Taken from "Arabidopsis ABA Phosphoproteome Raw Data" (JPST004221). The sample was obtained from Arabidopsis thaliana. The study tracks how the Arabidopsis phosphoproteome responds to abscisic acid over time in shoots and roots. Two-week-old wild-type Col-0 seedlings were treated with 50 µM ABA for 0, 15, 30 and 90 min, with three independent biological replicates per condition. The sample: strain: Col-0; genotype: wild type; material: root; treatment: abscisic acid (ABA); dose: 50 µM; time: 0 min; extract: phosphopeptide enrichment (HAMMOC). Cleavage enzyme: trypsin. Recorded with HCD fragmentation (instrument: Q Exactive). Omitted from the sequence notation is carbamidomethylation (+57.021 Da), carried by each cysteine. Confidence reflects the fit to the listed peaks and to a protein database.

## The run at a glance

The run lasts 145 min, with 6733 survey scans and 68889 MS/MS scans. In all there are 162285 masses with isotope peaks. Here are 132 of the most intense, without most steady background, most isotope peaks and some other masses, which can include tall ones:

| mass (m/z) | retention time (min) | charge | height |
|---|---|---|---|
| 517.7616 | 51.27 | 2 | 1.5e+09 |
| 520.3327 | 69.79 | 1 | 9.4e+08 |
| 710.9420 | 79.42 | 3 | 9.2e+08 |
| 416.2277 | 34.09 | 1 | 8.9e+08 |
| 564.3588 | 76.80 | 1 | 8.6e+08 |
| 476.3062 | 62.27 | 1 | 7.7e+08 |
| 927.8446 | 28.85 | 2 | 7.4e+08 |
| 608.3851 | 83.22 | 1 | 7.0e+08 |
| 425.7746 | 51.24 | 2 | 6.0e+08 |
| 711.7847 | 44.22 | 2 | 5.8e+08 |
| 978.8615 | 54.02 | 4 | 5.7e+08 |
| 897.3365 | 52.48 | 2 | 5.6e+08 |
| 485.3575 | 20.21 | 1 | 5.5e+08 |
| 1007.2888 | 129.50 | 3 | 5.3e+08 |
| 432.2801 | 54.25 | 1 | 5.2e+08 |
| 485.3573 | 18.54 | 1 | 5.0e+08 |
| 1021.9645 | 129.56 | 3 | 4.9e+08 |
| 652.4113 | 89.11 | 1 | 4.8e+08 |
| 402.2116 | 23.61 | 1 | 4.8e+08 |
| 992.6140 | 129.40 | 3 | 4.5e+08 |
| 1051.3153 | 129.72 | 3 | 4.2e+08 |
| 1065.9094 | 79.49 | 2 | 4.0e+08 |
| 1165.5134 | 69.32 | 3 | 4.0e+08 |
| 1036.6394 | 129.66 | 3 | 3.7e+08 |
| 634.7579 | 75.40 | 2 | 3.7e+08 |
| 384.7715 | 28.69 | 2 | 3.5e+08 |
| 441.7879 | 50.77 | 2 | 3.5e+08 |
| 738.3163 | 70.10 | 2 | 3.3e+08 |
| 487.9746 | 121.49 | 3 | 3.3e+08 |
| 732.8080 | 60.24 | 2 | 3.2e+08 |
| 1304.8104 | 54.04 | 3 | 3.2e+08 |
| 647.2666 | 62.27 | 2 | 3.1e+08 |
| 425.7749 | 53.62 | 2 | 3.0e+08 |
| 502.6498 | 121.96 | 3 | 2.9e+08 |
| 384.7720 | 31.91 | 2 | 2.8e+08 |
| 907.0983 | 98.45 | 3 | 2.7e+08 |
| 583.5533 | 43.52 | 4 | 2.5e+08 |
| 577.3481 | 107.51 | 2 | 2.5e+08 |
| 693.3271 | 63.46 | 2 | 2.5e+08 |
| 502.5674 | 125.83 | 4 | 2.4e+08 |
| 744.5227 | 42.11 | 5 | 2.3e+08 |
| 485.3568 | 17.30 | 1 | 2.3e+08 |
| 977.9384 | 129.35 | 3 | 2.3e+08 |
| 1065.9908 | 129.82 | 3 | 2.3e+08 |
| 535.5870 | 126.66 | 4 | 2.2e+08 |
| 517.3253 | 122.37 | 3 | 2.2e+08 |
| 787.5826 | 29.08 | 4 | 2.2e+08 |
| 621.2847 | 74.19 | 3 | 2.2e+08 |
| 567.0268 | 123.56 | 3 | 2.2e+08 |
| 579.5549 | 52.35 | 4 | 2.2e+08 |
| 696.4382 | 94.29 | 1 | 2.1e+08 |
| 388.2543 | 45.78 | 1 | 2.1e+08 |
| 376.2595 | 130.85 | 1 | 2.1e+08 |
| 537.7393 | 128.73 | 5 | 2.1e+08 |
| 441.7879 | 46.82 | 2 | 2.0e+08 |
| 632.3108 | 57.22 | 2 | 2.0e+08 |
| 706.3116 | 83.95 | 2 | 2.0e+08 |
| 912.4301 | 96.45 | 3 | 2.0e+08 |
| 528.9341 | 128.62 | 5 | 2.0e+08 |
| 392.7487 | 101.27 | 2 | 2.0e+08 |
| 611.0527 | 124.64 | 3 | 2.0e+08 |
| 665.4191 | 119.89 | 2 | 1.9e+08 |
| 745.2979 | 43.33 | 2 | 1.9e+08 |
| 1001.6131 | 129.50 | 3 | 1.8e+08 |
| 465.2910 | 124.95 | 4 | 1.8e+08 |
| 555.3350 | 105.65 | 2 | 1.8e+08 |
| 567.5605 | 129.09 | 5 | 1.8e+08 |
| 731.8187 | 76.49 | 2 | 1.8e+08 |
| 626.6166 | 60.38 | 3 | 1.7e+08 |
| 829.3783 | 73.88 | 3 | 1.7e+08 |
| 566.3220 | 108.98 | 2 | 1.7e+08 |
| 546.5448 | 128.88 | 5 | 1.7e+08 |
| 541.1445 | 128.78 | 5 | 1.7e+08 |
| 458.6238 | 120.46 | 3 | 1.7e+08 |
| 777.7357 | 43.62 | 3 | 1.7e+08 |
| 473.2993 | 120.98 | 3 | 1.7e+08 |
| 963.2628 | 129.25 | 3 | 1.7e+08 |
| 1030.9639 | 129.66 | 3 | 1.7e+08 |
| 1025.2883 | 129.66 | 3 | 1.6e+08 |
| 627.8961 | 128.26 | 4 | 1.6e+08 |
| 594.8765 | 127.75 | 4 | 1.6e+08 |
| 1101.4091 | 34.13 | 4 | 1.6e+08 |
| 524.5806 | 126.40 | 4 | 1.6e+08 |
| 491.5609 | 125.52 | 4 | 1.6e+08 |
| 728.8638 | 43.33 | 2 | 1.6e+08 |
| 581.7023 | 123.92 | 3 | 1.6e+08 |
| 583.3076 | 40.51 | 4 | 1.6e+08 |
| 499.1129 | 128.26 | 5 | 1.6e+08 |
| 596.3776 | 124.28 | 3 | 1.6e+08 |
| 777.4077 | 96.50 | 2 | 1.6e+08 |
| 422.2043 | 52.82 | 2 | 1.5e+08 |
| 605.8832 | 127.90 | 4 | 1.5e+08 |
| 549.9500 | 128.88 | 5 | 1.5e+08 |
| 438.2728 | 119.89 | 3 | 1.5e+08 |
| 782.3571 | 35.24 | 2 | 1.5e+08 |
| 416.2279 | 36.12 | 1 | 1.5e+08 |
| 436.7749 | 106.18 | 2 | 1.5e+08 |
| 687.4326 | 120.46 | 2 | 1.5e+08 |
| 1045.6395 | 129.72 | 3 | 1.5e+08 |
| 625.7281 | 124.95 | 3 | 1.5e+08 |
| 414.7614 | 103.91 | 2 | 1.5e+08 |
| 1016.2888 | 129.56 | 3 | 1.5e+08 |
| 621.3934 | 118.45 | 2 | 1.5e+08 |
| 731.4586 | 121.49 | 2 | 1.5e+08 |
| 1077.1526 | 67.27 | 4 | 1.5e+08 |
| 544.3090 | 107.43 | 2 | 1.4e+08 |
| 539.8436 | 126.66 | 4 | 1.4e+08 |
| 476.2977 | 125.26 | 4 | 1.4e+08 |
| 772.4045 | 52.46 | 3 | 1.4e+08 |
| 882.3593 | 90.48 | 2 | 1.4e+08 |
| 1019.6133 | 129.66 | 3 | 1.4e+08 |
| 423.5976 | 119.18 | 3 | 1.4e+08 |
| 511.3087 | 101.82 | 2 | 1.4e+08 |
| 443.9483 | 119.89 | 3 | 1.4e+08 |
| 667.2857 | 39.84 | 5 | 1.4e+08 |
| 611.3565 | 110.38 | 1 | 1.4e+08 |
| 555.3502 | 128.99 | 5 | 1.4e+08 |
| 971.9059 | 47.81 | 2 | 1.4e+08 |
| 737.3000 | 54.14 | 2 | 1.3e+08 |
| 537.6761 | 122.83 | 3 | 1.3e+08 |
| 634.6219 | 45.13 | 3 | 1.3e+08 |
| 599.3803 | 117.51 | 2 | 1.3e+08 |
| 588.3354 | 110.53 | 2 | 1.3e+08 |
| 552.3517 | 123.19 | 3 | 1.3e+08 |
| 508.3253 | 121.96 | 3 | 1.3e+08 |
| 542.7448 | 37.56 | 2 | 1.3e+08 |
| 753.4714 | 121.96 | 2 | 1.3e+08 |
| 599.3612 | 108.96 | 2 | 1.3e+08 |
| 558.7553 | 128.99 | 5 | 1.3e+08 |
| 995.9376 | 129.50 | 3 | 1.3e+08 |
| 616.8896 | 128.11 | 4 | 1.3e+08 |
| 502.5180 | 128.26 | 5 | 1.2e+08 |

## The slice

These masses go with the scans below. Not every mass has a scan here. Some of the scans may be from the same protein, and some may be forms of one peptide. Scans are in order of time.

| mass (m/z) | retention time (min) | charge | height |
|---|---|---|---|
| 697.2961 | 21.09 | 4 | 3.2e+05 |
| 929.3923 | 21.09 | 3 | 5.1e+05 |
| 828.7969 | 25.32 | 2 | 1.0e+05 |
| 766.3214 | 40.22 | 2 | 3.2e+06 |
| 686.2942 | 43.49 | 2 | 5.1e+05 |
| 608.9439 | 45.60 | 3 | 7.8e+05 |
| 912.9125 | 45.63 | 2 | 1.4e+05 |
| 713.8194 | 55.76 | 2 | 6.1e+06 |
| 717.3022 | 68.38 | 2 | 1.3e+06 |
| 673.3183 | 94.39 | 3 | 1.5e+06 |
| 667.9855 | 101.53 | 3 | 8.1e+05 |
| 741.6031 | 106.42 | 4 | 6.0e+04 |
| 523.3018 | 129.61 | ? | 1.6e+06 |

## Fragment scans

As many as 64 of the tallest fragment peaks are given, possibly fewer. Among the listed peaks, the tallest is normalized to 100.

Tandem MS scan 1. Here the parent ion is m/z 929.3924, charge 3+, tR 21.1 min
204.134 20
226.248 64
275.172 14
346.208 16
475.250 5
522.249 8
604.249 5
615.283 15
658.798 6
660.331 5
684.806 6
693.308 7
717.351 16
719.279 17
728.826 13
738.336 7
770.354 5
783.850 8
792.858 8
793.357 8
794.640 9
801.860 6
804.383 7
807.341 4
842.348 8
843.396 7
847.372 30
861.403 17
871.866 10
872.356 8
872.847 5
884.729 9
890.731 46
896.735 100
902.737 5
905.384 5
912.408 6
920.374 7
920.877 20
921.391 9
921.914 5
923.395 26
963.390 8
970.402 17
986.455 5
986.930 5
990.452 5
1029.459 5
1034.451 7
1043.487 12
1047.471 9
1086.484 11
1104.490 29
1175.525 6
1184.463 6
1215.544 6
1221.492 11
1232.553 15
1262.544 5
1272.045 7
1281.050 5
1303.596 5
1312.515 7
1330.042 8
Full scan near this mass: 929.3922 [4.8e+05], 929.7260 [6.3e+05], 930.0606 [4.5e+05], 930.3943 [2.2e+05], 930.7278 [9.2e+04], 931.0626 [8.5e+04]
Best candidate: KGSCGNDKPVGESS[Phospho]AGAGGEGSGGGAEAAGK
Posterior probability: 0.75
Alternative assignments: KGSCGNDKPVGES[Phospho]SAGAGGEGSGGGAEAAGK (prob. 0.20)
Peak assignments (best match):
  204.13 y2
  275.17 y3
  346.21 y4
  475.25 y5
  522.25 b10^2
  604.25 b6
  615.28 b12^2
  658.80 b13^2
  660.33 y8
  693.31 b14-H3PO4^2
  717.35 y9
  719.28 b7
  728.83 b15-H3PO4^2
  792.86 b17-H3PO4^2
  793.36 b17-H3PO4^2 iso1
  804.38 y10
  843.40 y11-H2O
  847.37 b8
  861.40 y11
  896.74 prec-H3PO4^3
  923.40 prec-H2O^3
  963.39 b20^2
  970.40 y23^2
  990.45 y12
  1029.46 y13-H2O
  1034.45 y24^2
  1043.49 b10
  1047.47 y13
  1086.48 y14-H2O
  1104.49 y14
  1175.53 y15
  1232.55 y16
  1303.60 y17

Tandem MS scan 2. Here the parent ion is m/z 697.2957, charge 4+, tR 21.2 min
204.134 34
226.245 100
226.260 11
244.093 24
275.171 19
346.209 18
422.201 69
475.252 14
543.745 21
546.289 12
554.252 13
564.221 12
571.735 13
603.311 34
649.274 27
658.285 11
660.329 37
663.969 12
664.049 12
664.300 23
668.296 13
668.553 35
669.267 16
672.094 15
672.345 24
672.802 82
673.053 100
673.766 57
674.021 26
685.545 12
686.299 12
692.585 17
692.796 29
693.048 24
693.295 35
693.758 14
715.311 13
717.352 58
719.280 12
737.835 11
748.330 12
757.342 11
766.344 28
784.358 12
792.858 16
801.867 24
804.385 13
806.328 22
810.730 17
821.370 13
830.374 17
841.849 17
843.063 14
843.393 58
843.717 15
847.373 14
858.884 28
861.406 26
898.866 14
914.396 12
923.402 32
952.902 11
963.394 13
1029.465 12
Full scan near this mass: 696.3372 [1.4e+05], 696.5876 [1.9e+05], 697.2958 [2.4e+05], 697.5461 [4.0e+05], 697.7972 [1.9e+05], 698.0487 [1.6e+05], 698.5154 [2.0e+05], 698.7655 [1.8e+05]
Best candidate: KGSCGNDKPVGESS[Phospho]AGAGGEGSGGGAEAAGK
Posterior probability: 0.40
Alternative assignments: KGSCGNDKPVGES[Phospho]SAGAGGEGSGGGAEAAGK (prob. 0.40); KGSCGNDKPVGESSAGAGGEGS[Phospho]GGGAEAAGK (prob. 0.15)
Peak assignments (best match):
  204.13 y2
  244.09 internal GGE
  275.17 y3
  346.21 y4
  422.20 y11-H2O^2
  475.25 y5
  543.75 y14-H2O^2
  546.29 y6
  603.31 y7
  660.33 y8
  672.80 prec-H3PO4^4
  673.05 prec-H3PO4^4 iso1
  692.80 prec-H2O^4
  693.05 prec-NH3^4
  693.30 prec-NH3^4 iso1
  717.35 y9
  719.28 b7
  757.34 b16-H3PO4^2
  792.86 b17-H3PO4^2
  804.39 y10
  806.33 b16^2
  821.37 b18-H3PO4^2
  841.85 b17^2
  843.39 y11-H2O
  847.37 b8
  861.41 y11
  898.87 b19^2
  914.40 b20-H3PO4^2
  963.39 b20^2
  1029.47 y13-H2O

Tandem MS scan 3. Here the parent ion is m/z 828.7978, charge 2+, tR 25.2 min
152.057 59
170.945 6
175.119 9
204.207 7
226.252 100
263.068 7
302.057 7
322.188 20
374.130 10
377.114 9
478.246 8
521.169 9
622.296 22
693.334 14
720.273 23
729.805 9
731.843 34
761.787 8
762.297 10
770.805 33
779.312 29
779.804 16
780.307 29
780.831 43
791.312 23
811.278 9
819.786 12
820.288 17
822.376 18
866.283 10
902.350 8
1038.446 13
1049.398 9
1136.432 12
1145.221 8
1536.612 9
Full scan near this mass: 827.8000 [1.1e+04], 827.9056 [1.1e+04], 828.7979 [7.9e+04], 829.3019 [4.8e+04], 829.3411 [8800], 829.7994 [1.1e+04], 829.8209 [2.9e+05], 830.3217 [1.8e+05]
Best candidate: GSNDM[Oxidation]SEEAGSSS[Phospho]FR
Posterior probability: 0.60
Alternative assignments: GSNDM[Oxidation]SEEAGSS[Phospho]SFR (prob. 0.30); GSNDM[Oxidation]SEEAGS[Phospho]SSFR (prob. 0.05)
Peak assignments (best match):
  175.12 y1
  322.19 y2
  374.13 b4
  377.11 internal NDM[Oxidation]
  478.25 y4-H3PO4
  521.17 b5
  622.30 y6-H3PO4
  693.33 y7-H3PO4
  720.27 y6
  779.80 prec-H3PO4^2
  780.31 prec-H3PO4^2 iso1
  791.31 y7
  819.79 prec-H2O^2
  820.29 prec-NH3^2
  822.38 y8-H3PO4
  866.28 b8
  902.35 y8-H2O
  1038.45 y10-H3PO4
  1049.40 y9
  1136.43 y10

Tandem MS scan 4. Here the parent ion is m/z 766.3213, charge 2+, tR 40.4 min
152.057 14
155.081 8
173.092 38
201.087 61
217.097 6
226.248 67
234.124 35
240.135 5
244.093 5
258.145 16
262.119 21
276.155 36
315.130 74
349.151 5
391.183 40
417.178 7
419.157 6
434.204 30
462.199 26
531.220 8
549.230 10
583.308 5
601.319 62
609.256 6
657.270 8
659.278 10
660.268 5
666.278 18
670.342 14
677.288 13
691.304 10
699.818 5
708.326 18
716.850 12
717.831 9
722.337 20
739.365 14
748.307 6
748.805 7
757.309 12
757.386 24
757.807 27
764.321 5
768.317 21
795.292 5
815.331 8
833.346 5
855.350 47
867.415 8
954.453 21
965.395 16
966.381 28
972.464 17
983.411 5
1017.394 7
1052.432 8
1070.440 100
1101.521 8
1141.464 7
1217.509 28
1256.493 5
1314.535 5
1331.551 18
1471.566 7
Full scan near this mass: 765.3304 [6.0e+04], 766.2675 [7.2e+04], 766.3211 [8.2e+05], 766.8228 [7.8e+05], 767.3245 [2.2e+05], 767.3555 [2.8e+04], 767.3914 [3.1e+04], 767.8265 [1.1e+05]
Best candidate: AENFSQSS[Phospho]PIDEK
Posterior probability: 0.99
Peak assignments:
  173.09 a2
  201.09 b2
  234.12 internal NF-CO
  244.09 internal EN
  258.15 y2-H2O
  262.12 internal NF
  276.16 y2
  315.13 b3
  349.15 internal NFS
  391.18 y3
  434.20 a4
  462.20 b4
  531.22 b5-H2O
  549.23 b5
  583.31 y5-H2O
  601.32 y5
  609.26 y10^2
  657.27 y11-H2O^2
  659.28 b6-H2O
  660.27 b6-NH3
  666.28 y11^2
  670.34 y6-H3PO4
  677.29 b6
  757.31 prec-H2O^2
  757.81 prec-NH3^2
  764.32 b7
  768.32 y6
  833.35 b8-H3PO4
  855.35 y7
  965.40 y8-H2O
  966.38 y8-NH3
  972.46 y9-H3PO4
  983.41 y8
  1052.43 y9-H2O
  1070.44 y9
  1141.46 b10
  1217.51 y10
  1256.49 b11
  1314.54 y11-NH3
  1331.55 y11

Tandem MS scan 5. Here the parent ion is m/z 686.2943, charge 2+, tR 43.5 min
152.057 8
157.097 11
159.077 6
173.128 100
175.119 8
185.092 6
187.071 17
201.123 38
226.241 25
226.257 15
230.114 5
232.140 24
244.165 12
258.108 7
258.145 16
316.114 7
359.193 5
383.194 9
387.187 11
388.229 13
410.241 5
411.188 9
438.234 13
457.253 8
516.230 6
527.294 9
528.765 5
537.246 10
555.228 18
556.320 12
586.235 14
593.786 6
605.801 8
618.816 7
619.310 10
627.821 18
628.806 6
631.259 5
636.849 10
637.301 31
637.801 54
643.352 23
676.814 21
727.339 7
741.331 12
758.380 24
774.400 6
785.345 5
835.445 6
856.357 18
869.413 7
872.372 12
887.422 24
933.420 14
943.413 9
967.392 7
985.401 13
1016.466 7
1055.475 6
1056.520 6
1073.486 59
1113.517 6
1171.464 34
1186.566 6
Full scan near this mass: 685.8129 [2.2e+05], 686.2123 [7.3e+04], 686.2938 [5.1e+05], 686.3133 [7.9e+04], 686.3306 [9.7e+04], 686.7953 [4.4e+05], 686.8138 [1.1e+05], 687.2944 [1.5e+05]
Best candidate: SLGEEDSVS[Phospho]GVGR
Posterior probability: 0.99
Peak assignments:
  157.10 internal GV
  159.08 internal GE-CO
  173.13 a2
  175.12 y1
  187.07 internal GE
  201.12 b2
  232.14 y2
  258.15 b3
  316.11 internal GEE
  359.19 a4
  387.19 b4
  388.23 y4
  457.25 y5-H3PO4
  516.23 b5
  537.25 y11-H3PO4^2
  555.23 y5
  556.32 y6-H3PO4
  586.24 y11^2
  593.79 y12-H3PO4^2
  631.26 b6
  637.30 prec-H3PO4^2
  643.35 y7-H3PO4
  741.33 y7
  758.38 y8-H3PO4
  856.36 y8
  887.42 y9-H3PO4
  967.39 y9-H2O
  985.40 y9
  1016.47 y10-H3PO4
  1073.49 y11-H3PO4
  1171.46 y11
  1186.57 y12-H3PO4

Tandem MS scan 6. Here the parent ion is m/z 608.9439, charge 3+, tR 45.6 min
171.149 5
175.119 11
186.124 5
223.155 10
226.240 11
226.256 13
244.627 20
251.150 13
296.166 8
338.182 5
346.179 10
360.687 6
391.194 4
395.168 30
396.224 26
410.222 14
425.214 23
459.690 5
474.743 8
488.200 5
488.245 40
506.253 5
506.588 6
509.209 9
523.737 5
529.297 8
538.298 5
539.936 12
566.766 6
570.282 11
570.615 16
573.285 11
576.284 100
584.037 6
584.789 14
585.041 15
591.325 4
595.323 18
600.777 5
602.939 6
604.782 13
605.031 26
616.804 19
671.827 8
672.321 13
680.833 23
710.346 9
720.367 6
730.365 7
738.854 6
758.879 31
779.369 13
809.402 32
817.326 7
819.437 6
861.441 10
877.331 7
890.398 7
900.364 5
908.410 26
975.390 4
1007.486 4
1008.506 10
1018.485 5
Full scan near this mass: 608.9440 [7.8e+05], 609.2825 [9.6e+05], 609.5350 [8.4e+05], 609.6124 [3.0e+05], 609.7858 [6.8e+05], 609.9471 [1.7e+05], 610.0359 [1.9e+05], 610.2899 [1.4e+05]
Best candidate: HIKPDEVES[Phospho]DGISYR
Posterior probability: 0.99
Peak assignments:
  175.12 y1
  223.16 a2
  251.15 b2
  296.17 b5^2
  338.18 y2
  360.69 b6^2
  410.22 b7^2
  425.21 y3
  474.74 b8^2
  538.30 y4
  566.77 b10-H3PO4^2
  576.28 prec-H3PO4^3
  591.33 b5
  595.32 y5
  602.94 prec-H2O^3
  710.35 y6
  720.37 b6
  738.85 y13-H3PO4^2
  779.37 y7-H3PO4
  819.44 b7
  908.41 y8-H3PO4
  1007.49 y9-H3PO4

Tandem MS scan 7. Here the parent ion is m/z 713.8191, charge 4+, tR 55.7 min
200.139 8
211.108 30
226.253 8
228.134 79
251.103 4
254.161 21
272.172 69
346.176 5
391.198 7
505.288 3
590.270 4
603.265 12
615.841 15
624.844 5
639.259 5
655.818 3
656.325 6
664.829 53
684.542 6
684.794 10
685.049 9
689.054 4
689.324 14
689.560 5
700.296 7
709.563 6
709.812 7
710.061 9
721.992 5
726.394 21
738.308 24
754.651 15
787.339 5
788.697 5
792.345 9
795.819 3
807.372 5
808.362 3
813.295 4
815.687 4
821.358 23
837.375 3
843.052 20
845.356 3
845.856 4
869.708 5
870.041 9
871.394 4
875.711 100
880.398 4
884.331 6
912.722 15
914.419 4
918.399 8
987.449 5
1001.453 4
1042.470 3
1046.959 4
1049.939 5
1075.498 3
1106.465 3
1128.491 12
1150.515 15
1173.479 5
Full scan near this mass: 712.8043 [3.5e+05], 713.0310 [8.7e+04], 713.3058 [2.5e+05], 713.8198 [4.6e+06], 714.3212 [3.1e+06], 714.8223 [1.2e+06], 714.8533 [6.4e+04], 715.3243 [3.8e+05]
Best candidate: VQYSLYGSHQVDPTHQQAACET[Phospho]PR
Posterior probability: 0.99
Peak assignments:
  200.14 a2
  211.11 b2-NH3
  228.13 b2
  251.10 internal YS
  254.16 y2-H2O
  272.17 y2
  391.20 b3
  590.27 y10-H3PO4^2
  639.26 y10^2
  689.05 y23^4
  689.32 b12^2
  700.30 y18^3
  709.56 prec-NH3^4
  709.81 prec-NH3^4 iso1
  710.06 prec-NH3^4 iso2
  738.31 y12^2
  754.65 y19^3
  792.35 y20^3
  795.82 y13^2
  813.30 y6
  821.36 y21^3
  845.36 y14^2
  845.86 y14^2 iso1
  875.71 y22^3
  884.33 y7
  914.42 y8-H3PO4
  918.40 y23^3
  1042.47 y9-H3PO4
  1049.94 y18^2

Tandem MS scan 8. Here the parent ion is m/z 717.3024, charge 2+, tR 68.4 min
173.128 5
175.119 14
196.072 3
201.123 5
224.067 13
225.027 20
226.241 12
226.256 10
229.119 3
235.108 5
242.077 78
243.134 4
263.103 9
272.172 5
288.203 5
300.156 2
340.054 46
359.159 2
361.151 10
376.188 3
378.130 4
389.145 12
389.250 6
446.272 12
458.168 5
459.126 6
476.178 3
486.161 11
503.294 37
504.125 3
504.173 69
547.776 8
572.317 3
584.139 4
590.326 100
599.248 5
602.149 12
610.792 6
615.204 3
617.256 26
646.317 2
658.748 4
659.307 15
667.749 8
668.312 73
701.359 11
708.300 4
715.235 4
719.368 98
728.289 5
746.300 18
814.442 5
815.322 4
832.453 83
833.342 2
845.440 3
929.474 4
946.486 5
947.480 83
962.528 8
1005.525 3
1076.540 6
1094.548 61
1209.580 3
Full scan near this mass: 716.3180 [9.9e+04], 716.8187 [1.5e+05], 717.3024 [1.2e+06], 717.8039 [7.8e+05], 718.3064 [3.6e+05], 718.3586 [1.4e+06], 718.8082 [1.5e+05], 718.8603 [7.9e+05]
Best candidate: S[Phospho]GDFDLESGGTIR
Posterior probability: 0.99
Peak assignments:
  175.12 y1
  201.12 internal DL-CO
  225.03 b2
  229.12 internal DL
  235.11 internal DF-CO
  242.08 b3-H3PO4
  243.13 internal LE
  263.10 internal DF
  288.20 y2
  340.05 b3
  376.19 internal FDL
  378.13 internal DFD
  389.15 b4-H3PO4
  389.25 y3
  446.27 y4
  503.29 y5
  504.17 b5-H3PO4
  547.78 y10^2
  572.32 y6-H2O
  584.14 b5-H2O
  590.33 y6
  602.15 b5
  617.26 b6-H3PO4
  668.31 prec-H3PO4^2
  701.36 y7-H2O
  708.30 prec-H2O^2
  715.24 b6
  719.37 y7
  746.30 b7-H3PO4
  814.44 y8-H2O
  832.45 y8
  929.47 y9-H2O
  947.48 y9
  1076.54 y10-H2O
  1094.55 y10
  1209.58 y11

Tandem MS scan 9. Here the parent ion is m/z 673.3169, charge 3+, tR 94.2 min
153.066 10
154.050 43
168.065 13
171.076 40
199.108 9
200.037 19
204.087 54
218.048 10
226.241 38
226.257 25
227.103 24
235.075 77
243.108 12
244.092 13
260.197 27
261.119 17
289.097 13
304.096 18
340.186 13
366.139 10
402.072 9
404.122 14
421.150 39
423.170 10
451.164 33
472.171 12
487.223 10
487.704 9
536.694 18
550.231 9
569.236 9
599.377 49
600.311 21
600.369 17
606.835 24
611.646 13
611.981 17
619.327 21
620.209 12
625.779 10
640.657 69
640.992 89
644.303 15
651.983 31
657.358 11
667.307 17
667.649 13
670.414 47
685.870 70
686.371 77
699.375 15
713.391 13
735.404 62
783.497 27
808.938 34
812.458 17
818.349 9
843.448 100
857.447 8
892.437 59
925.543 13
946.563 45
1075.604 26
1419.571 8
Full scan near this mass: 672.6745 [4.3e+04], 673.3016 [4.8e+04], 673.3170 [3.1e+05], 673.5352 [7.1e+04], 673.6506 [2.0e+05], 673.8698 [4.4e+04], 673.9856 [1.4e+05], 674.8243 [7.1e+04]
Best candidate: SM[Oxidation]S[Phospho]FVGTHEYLAPEIIK
Posterior probability: 0.99
Peak assignments:
  171.08 b2-CH4SO
  199.11 internal PE-CO
  227.10 internal PE
  235.08 b2
  260.20 y2
  304.10 b3-H3PO4
  340.19 internal PEI
  402.07 b3
  451.16 b4-H3PO4
  472.17 b8^2
  487.70 b9-H3PO4^2
  536.69 b9^2
  550.23 b5-H3PO4
  569.24 b10-H3PO4^2
  599.38 y5
  606.84 y10^2
  625.78 b11-H3PO4^2
  640.66 prec-H3PO4^3
  640.99 prec-H3PO4^3 iso1
  644.30 y16^3
  651.98 prec-CH4SO^3
  657.36 y11^2
  667.31 prec-H2O^3
  670.41 y6
  685.87 y12^2
  686.37 y12^2 iso1
  735.40 y13^2
  783.50 y7
  808.94 y14^2
  843.45 y15-H3PO4^2
  892.44 y15^2
  946.56 y8
  1075.60 y9
  1419.57 b12

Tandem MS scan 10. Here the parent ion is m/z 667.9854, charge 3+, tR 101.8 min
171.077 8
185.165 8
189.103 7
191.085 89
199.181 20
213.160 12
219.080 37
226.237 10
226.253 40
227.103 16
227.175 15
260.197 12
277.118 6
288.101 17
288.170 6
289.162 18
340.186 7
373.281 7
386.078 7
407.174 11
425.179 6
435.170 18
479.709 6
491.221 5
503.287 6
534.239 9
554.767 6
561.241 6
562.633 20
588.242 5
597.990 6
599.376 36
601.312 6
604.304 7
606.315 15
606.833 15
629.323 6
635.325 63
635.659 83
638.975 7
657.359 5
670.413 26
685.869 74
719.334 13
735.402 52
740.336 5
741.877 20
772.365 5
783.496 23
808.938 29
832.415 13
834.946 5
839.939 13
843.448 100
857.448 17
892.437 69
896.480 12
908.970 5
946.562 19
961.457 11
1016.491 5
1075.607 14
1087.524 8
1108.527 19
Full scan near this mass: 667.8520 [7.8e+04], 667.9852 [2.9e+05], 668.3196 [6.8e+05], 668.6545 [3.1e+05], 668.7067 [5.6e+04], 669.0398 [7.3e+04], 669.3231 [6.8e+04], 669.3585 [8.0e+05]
Relative to scan 9, the neutral mass is about 15.99 Da lighter. Recurring here: scan 9's y8, y9, y10^2, y11^2, y12^2, y13^2, y14^2 and y15^2. Shifted by that mass, divided by the ion's charge: that scan's b2 to 219.08, b3 to 386.08, y16^3 to 638.98.
Best candidate: SMS[Phospho]FVGTHEYLAPEIIK
Posterior probability: 0.99
Peak assignments:
  191.09 a2
  199.18 internal II-CO
  219.08 b2
  227.10 internal PE
  227.18 internal II
  260.20 y2
  288.10 b3-H3PO4
  340.19 internal PEI
  373.28 y3
  386.08 b3
  425.18 internal GTHE
  435.17 b4-H3PO4
  479.71 b9-H3PO4^2
  534.24 b5-H3PO4
  561.24 b10-H3PO4^2
  599.38 y5
  606.83 y10^2
  635.33 prec-H3PO4^3
  635.66 prec-H3PO4^3 iso1
  638.98 y16^3
  657.36 y11^2
  670.41 y6
  685.87 y12^2
  735.40 y13^2
  783.50 y7
  808.94 y14^2
  843.45 y15-H3PO4^2
  892.44 y15^2
  908.97 y16-H3PO4^2
  946.56 y8
  1075.61 y9

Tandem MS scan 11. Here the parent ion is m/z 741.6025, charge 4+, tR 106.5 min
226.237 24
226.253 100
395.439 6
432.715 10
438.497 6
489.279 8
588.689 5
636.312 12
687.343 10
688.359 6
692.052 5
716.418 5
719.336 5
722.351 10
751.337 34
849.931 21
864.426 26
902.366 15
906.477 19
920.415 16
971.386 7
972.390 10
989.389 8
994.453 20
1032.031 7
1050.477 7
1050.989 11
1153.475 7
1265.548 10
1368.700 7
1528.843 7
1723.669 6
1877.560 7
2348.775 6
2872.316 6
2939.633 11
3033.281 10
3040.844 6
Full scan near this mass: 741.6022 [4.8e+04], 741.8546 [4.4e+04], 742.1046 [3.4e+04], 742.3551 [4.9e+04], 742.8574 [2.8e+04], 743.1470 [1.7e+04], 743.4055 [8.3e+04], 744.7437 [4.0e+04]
Best candidate: SGGHDYDGLSYISDKPFFILDM[Oxidation]SNIR
Posterior probability: 0.90
Peak assignments:
  432.72 y7^2
  489.28 y4
  636.31 y5
  687.34 y6-CH4SO
  751.34 y6
  849.93 y14^2
  864.43 y7
  902.37 b9
  906.48 y15^2
  920.42 b17^2
  971.39 b10-H2O
  989.39 b10
  1265.55 b12
  1368.70 y11

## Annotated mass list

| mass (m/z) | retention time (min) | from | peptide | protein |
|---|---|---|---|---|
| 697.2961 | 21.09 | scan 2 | KGSCGNDKPVGESS[Phospho]AGAGGEGSGGGAEAAGK (site uncertain) | BLH1 |
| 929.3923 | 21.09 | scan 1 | KGSCGNDKPVGESS[Phospho]AGAGGEGSGGGAEAAGK (site uncertain) | BLH1 |
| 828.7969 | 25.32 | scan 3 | GSNDM[Oxidation]SEEAGSSS[Phospho]FR (site uncertain) | non-specific serine/threonine protein kinase (Q8RY37) |
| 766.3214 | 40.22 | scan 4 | AENFSQSS[Phospho]PIDEK | ASHH2 |
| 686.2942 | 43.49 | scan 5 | SLGEEDSVS[Phospho]GVGR | BLH1 |
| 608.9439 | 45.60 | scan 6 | HIKPDEVES[Phospho]DGISYR | ASHH2 |
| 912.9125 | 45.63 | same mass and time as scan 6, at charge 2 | HIKPDEVES[Phospho]DGISYR | ASHH2 |
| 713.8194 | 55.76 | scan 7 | VQYSLYGSHQVDPTHQQAACET[Phospho]PR | BLH1 |
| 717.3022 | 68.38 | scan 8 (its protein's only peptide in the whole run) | S[Phospho]GDFDLESGGTIR | Transmembrane protein (F4HXZ8) (rests on one peptide) |
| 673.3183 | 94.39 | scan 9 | SM[Oxidation]S[Phospho]FVGTHEYLAPEIIK | non-specific serine/threonine protein kinase (Q8RY37) (or a close relative) |
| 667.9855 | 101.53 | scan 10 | SMS[Phospho]FVGTHEYLAPEIIK | non-specific serine/threonine protein kinase (Q8RY37) (or a close relative) |
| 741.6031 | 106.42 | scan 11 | SGGHDYDGLSYISDKPFFILDM[Oxidation]SNIR | At4g20830 |
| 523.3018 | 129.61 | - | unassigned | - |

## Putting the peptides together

- Scans 1, 2, 5 and 7: 3 peptides of BEL1-like homeodomain protein 1 (BLH1, Q9SJ56). These scans cover residues 111-134, 225-255 and 341-353 of its 680 residues.
- Scans 3, 9 and 10: 2 peptides of non-specific serine/threonine protein kinase (Q8RY37). These scans cover residues 126-140 and 594-610 of its 765 residues. 1 of the peptides could also come from a close relative.
- Scans 4 and 6: 2 peptides of Histone-lysine N-methyltransferase ASHH2 (ASHH2, Q2LAE1). These scans cover residues 201-215 and 363-375 of its 1759 residues.